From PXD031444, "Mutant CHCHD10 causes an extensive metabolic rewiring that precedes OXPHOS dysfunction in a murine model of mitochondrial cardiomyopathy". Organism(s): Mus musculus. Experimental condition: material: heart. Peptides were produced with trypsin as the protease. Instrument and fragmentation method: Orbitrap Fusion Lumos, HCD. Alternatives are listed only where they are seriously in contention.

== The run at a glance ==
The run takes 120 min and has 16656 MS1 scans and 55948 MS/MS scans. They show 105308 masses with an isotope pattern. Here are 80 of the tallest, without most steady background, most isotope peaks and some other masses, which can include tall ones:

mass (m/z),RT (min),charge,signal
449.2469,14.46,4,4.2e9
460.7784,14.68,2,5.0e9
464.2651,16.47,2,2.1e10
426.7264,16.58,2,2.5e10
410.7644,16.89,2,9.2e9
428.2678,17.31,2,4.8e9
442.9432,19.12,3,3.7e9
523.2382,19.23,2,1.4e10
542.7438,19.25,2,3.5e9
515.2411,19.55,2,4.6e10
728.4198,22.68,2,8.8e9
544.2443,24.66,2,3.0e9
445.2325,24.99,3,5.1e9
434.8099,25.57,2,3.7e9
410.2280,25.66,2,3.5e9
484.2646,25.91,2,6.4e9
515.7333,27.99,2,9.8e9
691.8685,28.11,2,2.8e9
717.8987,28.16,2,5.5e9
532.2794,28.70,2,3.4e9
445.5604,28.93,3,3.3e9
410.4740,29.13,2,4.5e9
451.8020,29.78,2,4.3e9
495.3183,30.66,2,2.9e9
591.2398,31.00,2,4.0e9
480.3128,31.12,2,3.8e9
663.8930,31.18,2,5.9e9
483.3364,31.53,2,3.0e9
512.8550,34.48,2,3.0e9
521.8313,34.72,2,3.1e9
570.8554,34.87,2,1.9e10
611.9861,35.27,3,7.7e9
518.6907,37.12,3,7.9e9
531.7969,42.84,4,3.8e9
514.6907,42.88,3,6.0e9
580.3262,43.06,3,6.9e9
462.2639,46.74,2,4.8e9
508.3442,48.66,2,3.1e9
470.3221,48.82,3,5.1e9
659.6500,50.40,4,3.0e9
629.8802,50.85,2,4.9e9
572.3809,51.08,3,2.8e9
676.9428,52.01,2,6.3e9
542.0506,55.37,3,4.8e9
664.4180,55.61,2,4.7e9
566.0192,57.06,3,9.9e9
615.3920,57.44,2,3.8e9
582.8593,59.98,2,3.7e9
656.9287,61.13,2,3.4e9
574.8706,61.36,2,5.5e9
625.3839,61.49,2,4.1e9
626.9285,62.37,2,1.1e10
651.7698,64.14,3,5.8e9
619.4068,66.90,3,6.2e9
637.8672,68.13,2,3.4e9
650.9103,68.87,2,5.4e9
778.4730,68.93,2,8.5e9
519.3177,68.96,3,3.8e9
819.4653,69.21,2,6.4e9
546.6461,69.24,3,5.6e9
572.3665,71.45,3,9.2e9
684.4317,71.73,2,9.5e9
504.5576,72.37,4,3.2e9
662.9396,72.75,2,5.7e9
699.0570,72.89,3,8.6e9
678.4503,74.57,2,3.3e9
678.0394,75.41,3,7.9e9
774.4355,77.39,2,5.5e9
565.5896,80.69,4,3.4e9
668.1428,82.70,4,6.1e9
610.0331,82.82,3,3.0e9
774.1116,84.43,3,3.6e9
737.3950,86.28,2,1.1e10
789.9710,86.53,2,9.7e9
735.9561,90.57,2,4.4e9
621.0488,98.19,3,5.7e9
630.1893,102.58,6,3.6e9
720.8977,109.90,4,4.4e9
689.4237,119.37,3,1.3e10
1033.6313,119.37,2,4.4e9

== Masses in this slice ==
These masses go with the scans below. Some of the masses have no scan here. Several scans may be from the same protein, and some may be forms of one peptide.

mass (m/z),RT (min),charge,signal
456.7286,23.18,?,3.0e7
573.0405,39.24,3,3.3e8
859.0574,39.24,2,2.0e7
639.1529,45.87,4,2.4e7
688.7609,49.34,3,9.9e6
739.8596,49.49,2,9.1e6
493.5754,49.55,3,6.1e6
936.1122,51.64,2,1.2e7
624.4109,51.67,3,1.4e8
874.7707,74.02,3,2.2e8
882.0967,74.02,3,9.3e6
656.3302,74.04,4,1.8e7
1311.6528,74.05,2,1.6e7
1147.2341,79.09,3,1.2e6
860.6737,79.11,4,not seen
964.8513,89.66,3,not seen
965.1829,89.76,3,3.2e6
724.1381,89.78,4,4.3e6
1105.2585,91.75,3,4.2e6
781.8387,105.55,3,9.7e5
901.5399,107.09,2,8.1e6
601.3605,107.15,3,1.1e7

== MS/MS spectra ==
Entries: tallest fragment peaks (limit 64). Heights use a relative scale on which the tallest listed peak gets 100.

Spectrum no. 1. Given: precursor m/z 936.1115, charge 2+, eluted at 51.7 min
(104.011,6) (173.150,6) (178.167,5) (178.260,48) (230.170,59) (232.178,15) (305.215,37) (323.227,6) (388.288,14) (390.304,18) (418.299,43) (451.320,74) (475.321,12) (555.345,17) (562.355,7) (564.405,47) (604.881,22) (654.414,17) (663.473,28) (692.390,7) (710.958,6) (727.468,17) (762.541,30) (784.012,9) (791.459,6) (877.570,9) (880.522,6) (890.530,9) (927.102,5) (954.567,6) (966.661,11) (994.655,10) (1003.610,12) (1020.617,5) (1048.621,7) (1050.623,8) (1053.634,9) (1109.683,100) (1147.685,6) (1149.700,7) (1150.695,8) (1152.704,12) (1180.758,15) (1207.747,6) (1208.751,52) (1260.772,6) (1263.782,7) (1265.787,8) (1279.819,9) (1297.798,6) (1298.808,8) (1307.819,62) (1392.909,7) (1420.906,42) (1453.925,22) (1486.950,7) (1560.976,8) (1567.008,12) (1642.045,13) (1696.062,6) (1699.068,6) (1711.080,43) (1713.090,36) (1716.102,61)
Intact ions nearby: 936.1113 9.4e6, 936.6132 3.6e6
Peak assignments:
451.32: y1
564.41: y2
663.47: y3
762.54: y4
877.57: y5
1453.93: y8
727.47: y8 2+
418.30: b1
475.32: b2
562.36: b3
994.66: b4
1109.68: b5
555.35: b5 2+
1208.75: b6
604.88: b6 2+
1307.82: b7
654.41: b7 2+
1420.91: b8
710.96: b8 2+
390.30: a1
966.66: a4
1180.76: a6
1279.82: a7
1392.91: a8
927.10: precursor-H2O 2+
692.39: int GSK(+304.21)D
305.22: whole tag
Interpretation: (+304.21)-LGSK(+304.21)DVVIK(+304.21)
Match probability: 99%
Source protein: Succinate--CoA ligase [ADP-forming] subunit beta, mitochondrial (Sucla2, Q9Z2I9)

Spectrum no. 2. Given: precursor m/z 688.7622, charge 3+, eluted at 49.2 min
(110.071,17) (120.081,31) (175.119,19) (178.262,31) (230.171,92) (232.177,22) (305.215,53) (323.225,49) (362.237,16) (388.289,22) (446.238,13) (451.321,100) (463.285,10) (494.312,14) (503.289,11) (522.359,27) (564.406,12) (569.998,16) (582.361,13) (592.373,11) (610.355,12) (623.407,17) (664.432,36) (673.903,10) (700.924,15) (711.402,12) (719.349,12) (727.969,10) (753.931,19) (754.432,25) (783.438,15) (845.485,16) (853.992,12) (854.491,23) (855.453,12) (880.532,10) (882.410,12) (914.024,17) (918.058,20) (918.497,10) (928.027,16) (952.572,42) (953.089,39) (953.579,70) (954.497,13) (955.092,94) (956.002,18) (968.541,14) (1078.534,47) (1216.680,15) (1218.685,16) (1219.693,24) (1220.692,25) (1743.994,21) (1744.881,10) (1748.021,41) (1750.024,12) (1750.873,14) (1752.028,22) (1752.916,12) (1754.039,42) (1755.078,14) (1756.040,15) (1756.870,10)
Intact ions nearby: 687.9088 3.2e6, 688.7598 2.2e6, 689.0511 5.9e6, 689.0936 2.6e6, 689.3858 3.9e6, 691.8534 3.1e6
Peak assignments:
451.32: y1
664.43: y4
727.97: y9 2+
362.24: b1
463.29: b2
610.36: b3
711.40: b4
855.45: b6
968.54: b7
700.92: b8 2+
582.36: a3
120.08: imm(F)
305.22: whole tag
Interpretation: (+304.21)-GTFTSGLK(+304.21)GGVK(+304.21)
Match probability: 99%
Source protein: Succinate--CoA ligase [ADP-forming] subunit beta, mitochondrial (Sucla2, Q9Z2I9)
Another precursor seems to contribute: (+304.21)-SYK(+304.21)PVYWSPSSR/3 at m/z 689.05, with y1 175.12, y4 446.24, y6 719.35, y7 882.41, y9 1078.53

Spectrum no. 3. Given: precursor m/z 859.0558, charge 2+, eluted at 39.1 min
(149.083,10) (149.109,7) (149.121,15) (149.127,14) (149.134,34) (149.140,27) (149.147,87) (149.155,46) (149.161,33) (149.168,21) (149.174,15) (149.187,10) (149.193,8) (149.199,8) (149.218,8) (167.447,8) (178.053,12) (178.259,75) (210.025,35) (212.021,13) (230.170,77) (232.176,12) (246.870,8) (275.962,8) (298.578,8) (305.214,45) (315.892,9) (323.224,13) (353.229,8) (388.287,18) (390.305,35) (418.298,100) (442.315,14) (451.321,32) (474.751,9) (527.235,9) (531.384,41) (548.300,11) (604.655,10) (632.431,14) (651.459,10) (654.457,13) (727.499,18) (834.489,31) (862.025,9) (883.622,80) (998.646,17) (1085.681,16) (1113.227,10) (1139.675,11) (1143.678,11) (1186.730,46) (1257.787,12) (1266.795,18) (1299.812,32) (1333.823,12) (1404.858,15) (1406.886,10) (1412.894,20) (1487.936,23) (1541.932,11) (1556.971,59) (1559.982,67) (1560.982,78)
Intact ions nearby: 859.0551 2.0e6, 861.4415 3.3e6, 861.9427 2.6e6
Peak assignments:
451.32: y1
883.62: y2
998.65: y3
1085.68: y4
1186.73: y5
1299.81: y6
418.30: b1
531.38: b2
632.43: b3
834.49: b5
1266.80: b6
390.31: a1
305.21: whole tag
Interpretation: (+304.21)-LITSDK(+304.21)K(+304.21)
Match probability: 99%
Source protein: Succinate--CoA ligase [ADP-forming] subunit beta, mitochondrial (Sucla2, Q9Z2I9)

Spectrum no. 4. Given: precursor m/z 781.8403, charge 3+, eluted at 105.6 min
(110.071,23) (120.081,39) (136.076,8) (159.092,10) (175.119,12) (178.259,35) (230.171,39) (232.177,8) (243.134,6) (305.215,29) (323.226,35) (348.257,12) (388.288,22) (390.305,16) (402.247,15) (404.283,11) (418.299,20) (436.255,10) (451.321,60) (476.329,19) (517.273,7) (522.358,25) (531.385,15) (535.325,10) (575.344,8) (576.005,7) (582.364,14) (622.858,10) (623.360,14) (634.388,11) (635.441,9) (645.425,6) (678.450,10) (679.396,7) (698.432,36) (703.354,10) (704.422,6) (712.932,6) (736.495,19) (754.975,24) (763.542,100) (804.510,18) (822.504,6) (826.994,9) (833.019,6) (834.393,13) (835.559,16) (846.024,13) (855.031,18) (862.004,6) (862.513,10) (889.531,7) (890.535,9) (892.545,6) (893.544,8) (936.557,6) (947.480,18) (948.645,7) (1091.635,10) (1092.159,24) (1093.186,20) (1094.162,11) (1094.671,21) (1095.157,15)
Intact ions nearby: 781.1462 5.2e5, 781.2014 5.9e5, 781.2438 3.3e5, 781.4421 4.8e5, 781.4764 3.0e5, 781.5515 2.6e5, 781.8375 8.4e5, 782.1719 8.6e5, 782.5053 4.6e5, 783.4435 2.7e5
Peak assignments:
451.32: y1
522.36: y2
635.44: y3
736.50: y4
835.56: y5
948.65: y6
436.26: b1
535.33: b2
634.39: b3
698.43: b7 2+
754.98: b8 2+
804.51: b9 2+
855.03: b10 2+
846.02: b10-H2O 2+
305.22: whole tag
Interpretation: (+304.21)-MVVK(+304.21)LSEIVTLAK(+304.21)
Match probability: 90%
Source protein: Succinate--CoA ligase [ADP-forming] subunit beta, mitochondrial (Sucla2, Q9Z2I9)

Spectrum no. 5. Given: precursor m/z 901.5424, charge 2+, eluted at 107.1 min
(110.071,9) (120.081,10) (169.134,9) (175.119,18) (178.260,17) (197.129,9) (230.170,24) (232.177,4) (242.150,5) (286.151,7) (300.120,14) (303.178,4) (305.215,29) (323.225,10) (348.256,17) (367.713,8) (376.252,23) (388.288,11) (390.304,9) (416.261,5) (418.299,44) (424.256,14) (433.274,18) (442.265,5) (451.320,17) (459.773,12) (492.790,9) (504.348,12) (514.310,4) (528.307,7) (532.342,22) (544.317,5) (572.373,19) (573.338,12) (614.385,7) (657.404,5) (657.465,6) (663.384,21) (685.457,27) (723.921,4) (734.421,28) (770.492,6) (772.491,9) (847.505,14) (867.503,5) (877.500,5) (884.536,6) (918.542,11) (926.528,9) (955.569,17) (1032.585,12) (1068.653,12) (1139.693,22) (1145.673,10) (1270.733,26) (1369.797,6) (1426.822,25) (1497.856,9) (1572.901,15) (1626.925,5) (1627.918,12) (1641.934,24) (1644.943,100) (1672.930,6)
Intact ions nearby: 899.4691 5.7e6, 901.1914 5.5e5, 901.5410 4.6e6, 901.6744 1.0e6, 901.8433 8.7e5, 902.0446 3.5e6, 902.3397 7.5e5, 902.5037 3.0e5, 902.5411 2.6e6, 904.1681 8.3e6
Peak assignments:
175.12: y1
303.18: y2
416.26: y3
544.32: y4
657.40: y5
770.49: y6
884.54: y7
955.57: y8
1068.65: y9
1139.69: y10
1270.73: y11
1369.80: y12
1426.82: y13
376.25: b1
433.27: b2
532.34: b3
663.38: b4
734.42: b5
847.51: b6
918.54: b7
1032.59: b8
1145.67: b9
286.15: y2-NH3
867.50: y7-NH3
348.26: a1
504.35: a3
305.22: whole tag
Interpretation: (+304.21)-AGVMALANLLQIQR
Match probability: 90%
Source protein: RNA transcription, translation and transport factor protein (RTRAF, Q9CQE8)

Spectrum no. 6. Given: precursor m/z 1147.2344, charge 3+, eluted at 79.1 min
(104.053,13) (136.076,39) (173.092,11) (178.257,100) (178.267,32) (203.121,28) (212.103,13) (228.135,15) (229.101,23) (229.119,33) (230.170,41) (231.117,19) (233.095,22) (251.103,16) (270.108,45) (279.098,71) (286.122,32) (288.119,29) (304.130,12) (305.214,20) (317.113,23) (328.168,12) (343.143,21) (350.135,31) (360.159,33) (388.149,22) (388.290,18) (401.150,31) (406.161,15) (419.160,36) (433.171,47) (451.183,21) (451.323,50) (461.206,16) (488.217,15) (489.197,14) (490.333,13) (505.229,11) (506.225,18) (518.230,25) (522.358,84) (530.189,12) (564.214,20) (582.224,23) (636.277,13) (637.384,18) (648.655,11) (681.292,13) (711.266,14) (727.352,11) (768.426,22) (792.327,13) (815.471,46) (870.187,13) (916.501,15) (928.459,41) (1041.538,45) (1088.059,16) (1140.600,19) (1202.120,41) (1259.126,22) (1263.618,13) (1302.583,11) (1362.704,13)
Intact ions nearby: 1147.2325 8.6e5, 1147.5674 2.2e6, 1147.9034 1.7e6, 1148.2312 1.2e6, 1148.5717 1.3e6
Peak assignments:
451.32: y1
522.36: y2
637.38: y3
768.43: y4
928.46: y5
1041.54: y6
1140.60: y7
815.47: y9 2+
916.50: y11 2+
1202.12: y16 2+
1259.13: y17 2+
279.10: b2
350.14: b3
451.18: b4
582.22: b5
681.29: b6
433.17: b4-H2O
564.21: b5-H2O
792.33: b7-H2O
251.10: a2
173.09: int AT
203.12: int MV-CO
212.10: int NP
228.14: int IN
229.10: int PM
229.12: int VE
231.12: int MV
233.10: int TM
270.11: int DAT-H2O
286.12: int ATM-H2O
288.12: int DAT
304.13: int ATM
328.17: int PMV
343.14: int NPM
360.16: int MVE
419.16: int DATM
461.21: int TMVE
490.33: int GK(+304.21)
104.05: imm(M)
136.08: imm(Y)
305.21: whole tag
Interpretation: YDATMVEINPMVEDSDGK(+304.21)VLC(+57.02)MDAK(+304.21)
Match probability: 99%
Source protein: Succinate--CoA ligase [ADP-forming] subunit beta, mitochondrial (Sucla2, Q9Z2I9)

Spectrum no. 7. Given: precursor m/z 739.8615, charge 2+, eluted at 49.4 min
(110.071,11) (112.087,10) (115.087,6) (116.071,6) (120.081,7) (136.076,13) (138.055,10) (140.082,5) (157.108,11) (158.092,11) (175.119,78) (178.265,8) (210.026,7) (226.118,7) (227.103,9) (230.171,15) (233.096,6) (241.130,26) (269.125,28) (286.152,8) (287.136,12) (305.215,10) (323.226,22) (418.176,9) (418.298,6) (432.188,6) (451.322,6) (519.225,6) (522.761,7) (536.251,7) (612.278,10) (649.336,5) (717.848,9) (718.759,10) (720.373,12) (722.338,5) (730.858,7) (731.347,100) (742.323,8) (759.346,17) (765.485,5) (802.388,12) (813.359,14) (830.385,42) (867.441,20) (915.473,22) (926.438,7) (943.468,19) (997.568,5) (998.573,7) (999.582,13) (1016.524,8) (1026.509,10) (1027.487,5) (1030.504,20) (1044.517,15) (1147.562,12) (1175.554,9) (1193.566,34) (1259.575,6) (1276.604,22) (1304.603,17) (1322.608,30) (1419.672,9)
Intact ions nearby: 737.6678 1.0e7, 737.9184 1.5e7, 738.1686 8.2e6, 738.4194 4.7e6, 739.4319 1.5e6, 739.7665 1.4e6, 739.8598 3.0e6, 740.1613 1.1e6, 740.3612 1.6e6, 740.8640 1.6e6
Peak assignments:
175.12: y1
536.25: y4
649.34: y5
720.37: y6
867.44: y7
1030.50: y8
1193.57: y9
1322.61: y10
286.15: b2
612.28: b4
759.35: b5
830.39: b6
943.47: b7
1044.52: b8
522.76: b8 2+
1175.55: b9
1304.60: b10
157.11: y1-H2O
158.09: y1-NH3
287.14: y2-NH3
418.18: y3-NH3
519.23: y4-NH3
269.13: b2-NH3
432.19: b3-NH3
742.32: b5-NH3
813.36: b6-NH3
926.44: b7-NH3
1026.51: b8-H2O
1027.49: b8-NH3
802.39: a6
915.47: a7
1016.52: a8
1147.56: a9
1276.60: a10
730.86: precursor-H2O 2+
731.35: precursor-NH3 2+
233.10: int TM
112.09: imm(R-NH3)
120.08: imm(F)
136.08: imm(Y)
Interpretation: REYYFAITMER
Match probability: 99%
Source protein: Succinate--CoA ligase [ADP-forming] subunit beta, mitochondrial (Sucla2, Q9Z2I9)

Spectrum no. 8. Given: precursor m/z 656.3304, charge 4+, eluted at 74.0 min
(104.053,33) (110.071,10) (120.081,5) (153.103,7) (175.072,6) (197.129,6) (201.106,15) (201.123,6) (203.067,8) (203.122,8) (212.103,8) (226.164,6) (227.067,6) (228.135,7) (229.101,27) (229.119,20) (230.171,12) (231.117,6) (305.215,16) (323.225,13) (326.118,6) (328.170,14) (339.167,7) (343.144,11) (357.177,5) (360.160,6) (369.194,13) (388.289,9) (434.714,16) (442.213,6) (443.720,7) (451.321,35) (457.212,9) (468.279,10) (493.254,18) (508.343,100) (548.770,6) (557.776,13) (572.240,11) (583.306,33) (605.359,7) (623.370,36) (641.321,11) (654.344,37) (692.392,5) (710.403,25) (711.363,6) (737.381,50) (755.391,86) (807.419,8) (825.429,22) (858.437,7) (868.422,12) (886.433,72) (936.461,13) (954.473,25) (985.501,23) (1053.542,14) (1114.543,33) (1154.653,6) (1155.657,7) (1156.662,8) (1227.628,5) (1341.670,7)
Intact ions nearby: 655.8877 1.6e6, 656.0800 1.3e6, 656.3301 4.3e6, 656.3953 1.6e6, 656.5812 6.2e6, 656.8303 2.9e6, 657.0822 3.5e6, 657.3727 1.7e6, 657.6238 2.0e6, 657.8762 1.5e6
Peak assignments:
451.32: y1
226.16: y1 2+
508.34: y2
623.37: y3
710.40: y4
825.43: y5
954.47: y6
1053.54: y7
641.32: y9 2+
468.28: b1
583.31: b2
654.34: b3
755.39: b4
886.43: b5
985.50: b6
1114.54: b7
1227.63: b8
1341.67: b9
605.36: y3-H2O
692.39: y4-H2O
807.42: y5-H2O
936.46: y6-H2O
737.38: b4-H2O
868.42: b5-H2O
858.44: a5
175.07: int DS-CO
201.11: int PM-CO
201.12: int VE-CO
203.07: int DS
203.12: int MV-CO
212.10: int NP
228.14: int IN
229.10: int PM
229.12: int VE
231.12: int MV
328.17: int PMV
339.17: int EIN-H2O
343.14: int NPM
357.18: int EIN
360.16: int MVE
442.21: int NPMV
457.21: int PMVE
572.24: int PMVED
104.05: imm(M)
305.22: whole tag
Interpretation: (+304.21)-YDATMVEINPMVEDSDGK(+304.21)
Match probability: 99%
Source protein: Succinate--CoA ligase [ADP-forming] subunit beta, mitochondrial (Sucla2, Q9Z2I9)

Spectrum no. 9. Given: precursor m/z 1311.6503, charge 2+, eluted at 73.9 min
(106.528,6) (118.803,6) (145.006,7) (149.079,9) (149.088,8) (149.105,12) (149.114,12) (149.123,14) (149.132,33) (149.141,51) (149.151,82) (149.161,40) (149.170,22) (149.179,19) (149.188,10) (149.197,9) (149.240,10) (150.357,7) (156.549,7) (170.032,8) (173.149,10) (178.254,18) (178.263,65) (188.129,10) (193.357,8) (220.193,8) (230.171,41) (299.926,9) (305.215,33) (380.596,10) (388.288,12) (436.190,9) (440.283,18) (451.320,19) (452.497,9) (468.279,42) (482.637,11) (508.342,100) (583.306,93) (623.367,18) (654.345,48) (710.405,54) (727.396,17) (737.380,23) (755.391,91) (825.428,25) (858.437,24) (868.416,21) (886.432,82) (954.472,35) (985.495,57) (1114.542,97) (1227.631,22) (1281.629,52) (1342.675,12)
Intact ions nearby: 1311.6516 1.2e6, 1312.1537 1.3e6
Same neutral mass as scan 8, at another charge and at about the same time. Recurring here: that scan's b7, b8, y1, y2, y3, y4, y5 and y6.
Peak assignments:
451.32: y1
508.34: y2
623.37: y3
710.41: y4
825.43: y5
954.47: y6
1281.63: y9
468.28: b1
583.31: b2
654.35: b3
755.39: b4
886.43: b5
985.50: b6
1114.54: b7
1227.63: b8
737.38: b4-H2O
868.42: b5-H2O
440.28: a1
727.40: a4
858.44: a5
305.22: whole tag
Interpretation: (+304.21)-YDATMVEINPMVEDSDGK(+304.21)
Match probability: 99%
Source protein: Succinate--CoA ligase [ADP-forming] subunit beta, mitochondrial (Sucla2, Q9Z2I9)

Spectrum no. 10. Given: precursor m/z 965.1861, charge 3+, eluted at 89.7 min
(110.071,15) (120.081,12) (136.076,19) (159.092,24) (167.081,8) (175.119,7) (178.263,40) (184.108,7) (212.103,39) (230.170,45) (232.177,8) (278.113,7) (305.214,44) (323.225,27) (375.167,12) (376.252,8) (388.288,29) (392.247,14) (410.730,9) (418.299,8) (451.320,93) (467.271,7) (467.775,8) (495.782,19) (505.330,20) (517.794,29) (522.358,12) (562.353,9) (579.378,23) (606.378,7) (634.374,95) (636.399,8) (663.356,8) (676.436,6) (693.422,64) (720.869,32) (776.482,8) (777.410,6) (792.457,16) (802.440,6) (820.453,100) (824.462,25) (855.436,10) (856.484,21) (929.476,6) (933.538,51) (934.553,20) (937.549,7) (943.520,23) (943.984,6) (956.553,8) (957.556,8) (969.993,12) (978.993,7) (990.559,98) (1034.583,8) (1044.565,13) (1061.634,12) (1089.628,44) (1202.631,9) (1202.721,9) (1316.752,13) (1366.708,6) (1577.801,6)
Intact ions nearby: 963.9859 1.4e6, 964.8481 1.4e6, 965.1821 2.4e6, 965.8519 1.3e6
Peak assignments:
451.32: y1
579.38: y2
693.42: y3
856.48: y4
943.52: y5
1044.57: y6
1202.63: y8
392.25: b1
505.33: b2
634.37: b3
820.45: b4
933.54: b5
990.56: b6
1089.63: b7
1202.72: b8
1316.75: b9
562.35: y2-NH3
802.44: b4-H2O
606.38: a3
792.46: a4
1061.63: a7
184.11: int NP-CO
212.10: int NP
278.11: int NY
375.17: int PNY
136.08: imm(Y)
159.09: imm(W)
305.21: whole tag
Interpretation: (+304.21)-SLEWIGVINPNYGTTSYNQK(+304.21) with an M+1 precursor
Match probability: 90%
Competing matches: (+304.21)-SLEWIGVINPN(+0.98)YGTTSYNQK(+304.21) (5%)
Source protein: Immunoglobulin heavy variable 1-39 (Ighv1-39, A0A075B5V5)

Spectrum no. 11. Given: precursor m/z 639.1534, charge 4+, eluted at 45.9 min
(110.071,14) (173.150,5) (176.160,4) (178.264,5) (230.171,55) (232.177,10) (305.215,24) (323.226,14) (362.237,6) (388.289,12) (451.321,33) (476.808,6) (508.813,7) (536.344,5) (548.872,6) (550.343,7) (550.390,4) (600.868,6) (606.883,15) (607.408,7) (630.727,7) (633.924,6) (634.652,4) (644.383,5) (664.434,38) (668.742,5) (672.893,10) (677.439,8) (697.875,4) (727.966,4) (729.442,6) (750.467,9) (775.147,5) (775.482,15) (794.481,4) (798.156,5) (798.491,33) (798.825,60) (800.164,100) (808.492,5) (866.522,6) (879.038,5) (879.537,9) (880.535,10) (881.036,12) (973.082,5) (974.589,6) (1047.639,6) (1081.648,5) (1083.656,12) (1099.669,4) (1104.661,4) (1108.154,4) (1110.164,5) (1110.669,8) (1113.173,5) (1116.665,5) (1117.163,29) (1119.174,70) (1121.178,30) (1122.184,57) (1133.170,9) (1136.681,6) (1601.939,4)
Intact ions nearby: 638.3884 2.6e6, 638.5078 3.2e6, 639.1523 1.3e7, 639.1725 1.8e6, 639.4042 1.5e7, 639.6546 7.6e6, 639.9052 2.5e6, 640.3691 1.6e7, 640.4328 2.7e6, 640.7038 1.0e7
Against scan 2, the neutral mass is about 489.32 Da heavier. Recurring here: that scan's b1, y1, y4 and y9 2+. Shifted by that mass: scan 2's b3 to 1099.67 (b5 here).
Peak assignments:
451.32: y1
550.39: y2
607.41: y3
664.43: y4
548.87: y5 2+
633.92: y7 2+
677.44: y8 2+
727.97: y9 2+
880.54: y12 2+
362.24: b1
476.81: b4 2+
1099.67: b5
550.34: b5 2+
600.87: b6 2+
644.38: b7 2+
672.89: b8 2+
729.44: b9 2+
630.73: b10 3+
668.74: b12 3+
634.65: precursor-H2O 4+
305.22: whole tag
881.04: y12 2+ isotope
Interpretation: (+304.21)-GK(+304.21)GTFTSGLK(+304.21)GGVK(+304.21)
Match probability: 99%
Source protein: Succinate--CoA ligase [ADP-forming] subunit beta, mitochondrial (Sucla2, Q9Z2I9)

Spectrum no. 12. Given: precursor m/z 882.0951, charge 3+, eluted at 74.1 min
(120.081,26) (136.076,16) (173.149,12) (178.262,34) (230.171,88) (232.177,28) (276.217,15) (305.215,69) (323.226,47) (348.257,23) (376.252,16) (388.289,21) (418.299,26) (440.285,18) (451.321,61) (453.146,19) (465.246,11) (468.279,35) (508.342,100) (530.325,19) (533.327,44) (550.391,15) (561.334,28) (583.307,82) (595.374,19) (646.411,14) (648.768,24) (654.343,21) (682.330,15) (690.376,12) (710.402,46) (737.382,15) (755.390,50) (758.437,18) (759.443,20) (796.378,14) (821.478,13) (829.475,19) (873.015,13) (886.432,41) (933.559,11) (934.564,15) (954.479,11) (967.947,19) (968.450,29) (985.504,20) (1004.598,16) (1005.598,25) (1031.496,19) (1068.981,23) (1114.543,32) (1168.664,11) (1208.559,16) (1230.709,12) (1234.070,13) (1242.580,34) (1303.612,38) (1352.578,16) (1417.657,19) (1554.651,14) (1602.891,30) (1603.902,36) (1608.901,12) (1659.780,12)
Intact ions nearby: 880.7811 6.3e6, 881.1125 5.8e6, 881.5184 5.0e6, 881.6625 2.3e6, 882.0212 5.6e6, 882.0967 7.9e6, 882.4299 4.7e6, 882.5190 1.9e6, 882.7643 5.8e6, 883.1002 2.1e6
Compared with scan 8, this peptide measures about 21.97 Da heavier. Recurring here: that scan's b3, b4, b5, b6, b7, y1, y2 and y4.
Peak assignments:
451.32: y1
508.34: y2
710.40: y4
1303.61: y9
1417.66: y10
1659.78: y12
1031.50: y16 2+
468.28: b1
583.31: b2
654.34: b3
755.39: b4
886.43: b5
985.50: b6
1114.54: b7
737.38: b4-H2O
440.29: a1
136.08: imm(Y)
305.22: whole tag
Interpretation: (+304.21)-YDATMVEINPMVEDSDGK(+304.21) plus a sodium ion in place of a proton (+21.982 Da), site not determined
Match probability: 90%
Source protein: Succinate--CoA ligase [ADP-forming] subunit beta, mitochondrial (Sucla2, Q9Z2I9)

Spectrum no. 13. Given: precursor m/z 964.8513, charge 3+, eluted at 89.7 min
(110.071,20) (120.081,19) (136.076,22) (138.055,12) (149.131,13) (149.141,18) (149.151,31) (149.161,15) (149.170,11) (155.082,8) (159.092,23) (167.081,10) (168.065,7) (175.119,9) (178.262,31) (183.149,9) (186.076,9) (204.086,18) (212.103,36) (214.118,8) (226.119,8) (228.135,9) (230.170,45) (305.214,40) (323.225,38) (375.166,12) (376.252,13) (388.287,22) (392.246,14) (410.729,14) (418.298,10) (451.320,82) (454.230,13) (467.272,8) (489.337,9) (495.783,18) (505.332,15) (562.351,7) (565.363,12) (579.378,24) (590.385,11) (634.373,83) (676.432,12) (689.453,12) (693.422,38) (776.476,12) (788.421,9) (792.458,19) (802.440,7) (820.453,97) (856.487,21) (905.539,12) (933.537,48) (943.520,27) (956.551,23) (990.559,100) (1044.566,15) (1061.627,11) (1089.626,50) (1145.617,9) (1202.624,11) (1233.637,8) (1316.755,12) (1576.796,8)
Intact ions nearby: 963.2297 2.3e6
Peak assignments:
451.32: y1
579.38: y2
693.42: y3
856.49: y4
943.52: y5
1044.57: y6
1145.62: y7
1202.62: y8
1576.80: y11
392.25: b1
505.33: b2
634.37: b3
820.45: b4
933.54: b5
990.56: b6
1089.63: b7
1316.76: b9
562.35: y2-NH3
802.44: b4-H2O
792.46: a4
905.54: a5
1061.63: a7
212.10: int NP
228.14: int IN
375.17: int PNY
136.08: imm(Y)
159.09: imm(W)
305.21: whole tag
Interpretation: (+304.21)-SLEWIGVINPNYGTTSYNQK(+304.21)
Match probability: 99%
Source protein: Immunoglobulin heavy variable 1-39 (Ighv1-39, A0A075B5V5)

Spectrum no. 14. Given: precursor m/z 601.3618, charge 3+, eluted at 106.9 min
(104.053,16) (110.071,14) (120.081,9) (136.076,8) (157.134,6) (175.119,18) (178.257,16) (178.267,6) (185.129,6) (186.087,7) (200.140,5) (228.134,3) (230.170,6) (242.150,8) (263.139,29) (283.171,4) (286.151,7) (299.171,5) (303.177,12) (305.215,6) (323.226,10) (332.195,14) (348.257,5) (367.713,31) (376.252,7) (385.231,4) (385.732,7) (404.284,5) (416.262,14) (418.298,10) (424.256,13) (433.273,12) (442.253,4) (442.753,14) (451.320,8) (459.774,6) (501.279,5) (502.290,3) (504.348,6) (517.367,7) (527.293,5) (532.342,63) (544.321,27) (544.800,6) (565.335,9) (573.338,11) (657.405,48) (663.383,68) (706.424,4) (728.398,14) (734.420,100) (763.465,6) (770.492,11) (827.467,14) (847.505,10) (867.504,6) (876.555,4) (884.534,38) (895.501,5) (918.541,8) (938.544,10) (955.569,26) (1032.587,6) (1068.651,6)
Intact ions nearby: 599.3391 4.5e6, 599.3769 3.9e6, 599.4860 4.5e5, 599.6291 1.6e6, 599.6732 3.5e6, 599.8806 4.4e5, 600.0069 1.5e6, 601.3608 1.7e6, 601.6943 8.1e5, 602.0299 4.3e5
The same neutral mass as scan 5, at another charge and at about the same time. Recurring here: that scan's y2, y3, y4, y5, y6, y7, y8 and y9.
Peak assignments:
175.12: y1
303.18: y2
416.26: y3
544.32: y4
657.41: y5
770.49: y6
884.53: y7
955.57: y8
1068.65: y9
376.25: b1
433.27: b2
532.34: b3
663.38: b4
734.42: b5
847.51: b6
918.54: b7
1032.59: b8
286.15: y2-NH3
527.29: y4-NH3
867.50: y7-NH3
938.54: y8-NH3
348.26: a1
504.35: a3
706.42: a5
157.13: int AL-CO
185.13: int AL
186.09: int AN
200.14: int NL-CO
228.13: int NL
242.15: int LQ
299.17: int LAN
104.05: imm(M)
305.22: whole tag
Interpretation: (+304.21)-AGVMALANLLQIQR
Match probability: 99%
Source protein: RNA transcription, translation and transport factor protein (RTRAF, Q9CQE8)

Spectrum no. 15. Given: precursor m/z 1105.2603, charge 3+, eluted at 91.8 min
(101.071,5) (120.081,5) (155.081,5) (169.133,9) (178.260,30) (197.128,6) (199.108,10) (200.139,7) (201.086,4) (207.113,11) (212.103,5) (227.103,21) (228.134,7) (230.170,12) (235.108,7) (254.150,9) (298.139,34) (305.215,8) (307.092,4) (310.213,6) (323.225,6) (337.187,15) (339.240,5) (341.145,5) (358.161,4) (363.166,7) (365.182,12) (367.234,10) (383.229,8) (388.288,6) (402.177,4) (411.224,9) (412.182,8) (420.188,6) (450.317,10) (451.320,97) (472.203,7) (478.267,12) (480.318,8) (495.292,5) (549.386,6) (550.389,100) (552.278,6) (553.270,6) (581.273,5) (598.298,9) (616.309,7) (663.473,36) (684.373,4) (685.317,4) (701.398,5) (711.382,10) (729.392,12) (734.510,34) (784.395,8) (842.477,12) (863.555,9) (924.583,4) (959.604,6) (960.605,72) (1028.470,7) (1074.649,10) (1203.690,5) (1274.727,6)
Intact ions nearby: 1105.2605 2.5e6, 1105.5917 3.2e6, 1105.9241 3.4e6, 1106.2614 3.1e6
Peak assignments:
451.32: y1
550.39: y2
663.47: y3
734.51: y4
863.56: y5
960.61: y6
1074.65: y7
1203.69: y8
1274.73: y9
235.11: b2
363.17: b3
420.19: b4
616.31: b6
729.39: b7
842.48: b8
402.18: b4-H2O
598.30: b6-H2O
711.38: b7-H2O
207.11: a2
701.40: a7
155.08: int GP
169.13: int PV-CO
197.13: int PV
199.11: int PE-CO
200.14: int NI-CO
201.09: int AE
212.10: int NP
227.10: int PE
228.13: int NI
254.15: int GPV
298.14: int PEA
310.21: int PVL
341.15: int ENP
358.16: int IED
367.23: int GPVL
411.22: int PEAI
412.18: int AENP
472.20: int NIED
480.32: int PVLIG
101.07: imm(Q)
120.08: imm(F)
305.22: whole tag
Interpretation: SFQGPVLIGSAQGGVNIEDVAAENPEAIVK(+304.21)
Match probability: 99%
Source protein: Succinate--CoA ligase [ADP-forming] subunit beta, mitochondrial (Sucla2, Q9Z2I9)

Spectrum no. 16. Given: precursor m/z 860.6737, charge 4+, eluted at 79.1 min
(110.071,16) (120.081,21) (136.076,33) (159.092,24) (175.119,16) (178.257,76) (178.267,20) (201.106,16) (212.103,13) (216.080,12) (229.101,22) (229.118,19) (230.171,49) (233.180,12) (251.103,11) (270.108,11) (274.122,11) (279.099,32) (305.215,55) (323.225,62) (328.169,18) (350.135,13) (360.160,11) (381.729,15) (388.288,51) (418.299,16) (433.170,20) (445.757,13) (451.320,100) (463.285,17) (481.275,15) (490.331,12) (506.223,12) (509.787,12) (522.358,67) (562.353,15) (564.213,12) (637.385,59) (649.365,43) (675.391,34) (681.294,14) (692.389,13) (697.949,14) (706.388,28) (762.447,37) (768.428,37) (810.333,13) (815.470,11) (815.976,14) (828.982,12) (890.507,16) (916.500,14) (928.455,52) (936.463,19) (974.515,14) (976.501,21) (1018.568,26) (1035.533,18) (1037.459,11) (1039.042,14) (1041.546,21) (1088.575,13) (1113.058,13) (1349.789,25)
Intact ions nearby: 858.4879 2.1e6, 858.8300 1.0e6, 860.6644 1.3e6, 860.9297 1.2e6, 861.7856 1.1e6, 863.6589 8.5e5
Same neutral mass as scan 6, at another charge and at about the same time. The peaks in common include that scan's y1, y2, y3, y4, y5, y6, y9 2+ and y11 2+.
Peak assignments:
451.32: y1
522.36: y2
637.39: y3
768.43: y4
928.46: y5
1041.55: y6
815.47: y9 2+
916.50: y11 2+
279.10: b2
350.14: b3
681.29: b6
810.33: b7
1037.46: b9
433.17: b4-H2O
564.21: b5-H2O
251.10: a2
328.17: int PMV
360.16: int MVE
692.39: int SDGK(+304.21)
136.08: imm(Y)
305.22: whole tag
815.98: y9 2+ isotope
Interpretation: YDATMVEINPMVEDSDGK(+304.21)VLC(+57.02)MDAK(+304.21)
Match probability: 99%
Source protein: Succinate--CoA ligase [ADP-forming] subunit beta, mitochondrial (Sucla2, Q9Z2I9)

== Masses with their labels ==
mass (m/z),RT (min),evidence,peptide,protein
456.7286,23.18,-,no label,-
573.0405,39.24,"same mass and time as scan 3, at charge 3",(+304.21)-LITSDK(+304.21)K(+304.21),Sucla2
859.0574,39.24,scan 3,(+304.21)-LITSDK(+304.21)K(+304.21),Sucla2
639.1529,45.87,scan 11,(+304.21)-GK(+304.21)GTFTSGLK(+304.21)GGVK(+304.21),Sucla2
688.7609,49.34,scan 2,(+304.21)-GTFTSGLK(+304.21)GGVK(+304.21),Sucla2
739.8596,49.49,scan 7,REYYFAITMER,Sucla2
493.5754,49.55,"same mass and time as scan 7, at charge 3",REYYFAITMER,Sucla2
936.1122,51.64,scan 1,(+304.21)-LGSK(+304.21)DVVIK(+304.21),Sucla2
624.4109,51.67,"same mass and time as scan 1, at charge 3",(+304.21)-LGSK(+304.21)DVVIK(+304.21),Sucla2
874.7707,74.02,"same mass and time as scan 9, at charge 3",(+304.21)-YDATMVEINPMVEDSDGK(+304.21),Sucla2
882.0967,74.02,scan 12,(+304.21)-YDATMVEINPMVEDSDGK(+304.21) with a sodium ion in place of a proton (+21.982 Da) (unlocalised),Sucla2
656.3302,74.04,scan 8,(+304.21)-YDATMVEINPMVEDSDGK(+304.21),Sucla2
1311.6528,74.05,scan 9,(+304.21)-YDATMVEINPMVEDSDGK(+304.21),Sucla2
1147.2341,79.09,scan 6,YDATMVEINPMVEDSDGK(+304.21)VLC(+57.02)MDAK(+304.21),Sucla2
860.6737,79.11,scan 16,YDATMVEINPMVEDSDGK(+304.21)VLC(+57.02)MDAK(+304.21),Sucla2
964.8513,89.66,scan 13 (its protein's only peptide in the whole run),(+304.21)-SLEWIGVINPNYGTTSYNQK(+304.21),Ighv1-39 (rests on one peptide)
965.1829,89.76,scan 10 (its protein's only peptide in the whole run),(+304.21)-SLEWIGVINPNYGTTSYNQK(+304.21) with an M+1 precursor,Ighv1-39 (rests on one peptide)
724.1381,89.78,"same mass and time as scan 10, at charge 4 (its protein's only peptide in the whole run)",(+304.21)-SLEWIGVINPNYGTTSYNQK(+304.21) with an M+1 precursor,Ighv1-39 (rests on one peptide)
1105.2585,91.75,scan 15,SFQGPVLIGSAQGGVNIEDVAAENPEAIVK(+304.21),Sucla2
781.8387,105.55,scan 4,(+304.21)-MVVK(+304.21)LSEIVTLAK(+304.21),Sucla2
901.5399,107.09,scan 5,(+304.21)-AGVMALANLLQIQR,RTRAF
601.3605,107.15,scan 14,(+304.21)-AGVMALANLLQIQR,RTRAF

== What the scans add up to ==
- Scans 1, 2, 3, 4, 6, 7, 8, 9, 11, 12, 15 and 16: 9 peptides of Succinate--CoA ligase [ADP-forming] subunit beta, mitochondrial (Sucla2, Q9Z2I9). These scans cover residues 90-98, 107-120, 165-205, 250-274, 363-369 and 439-451 of its 463 residues.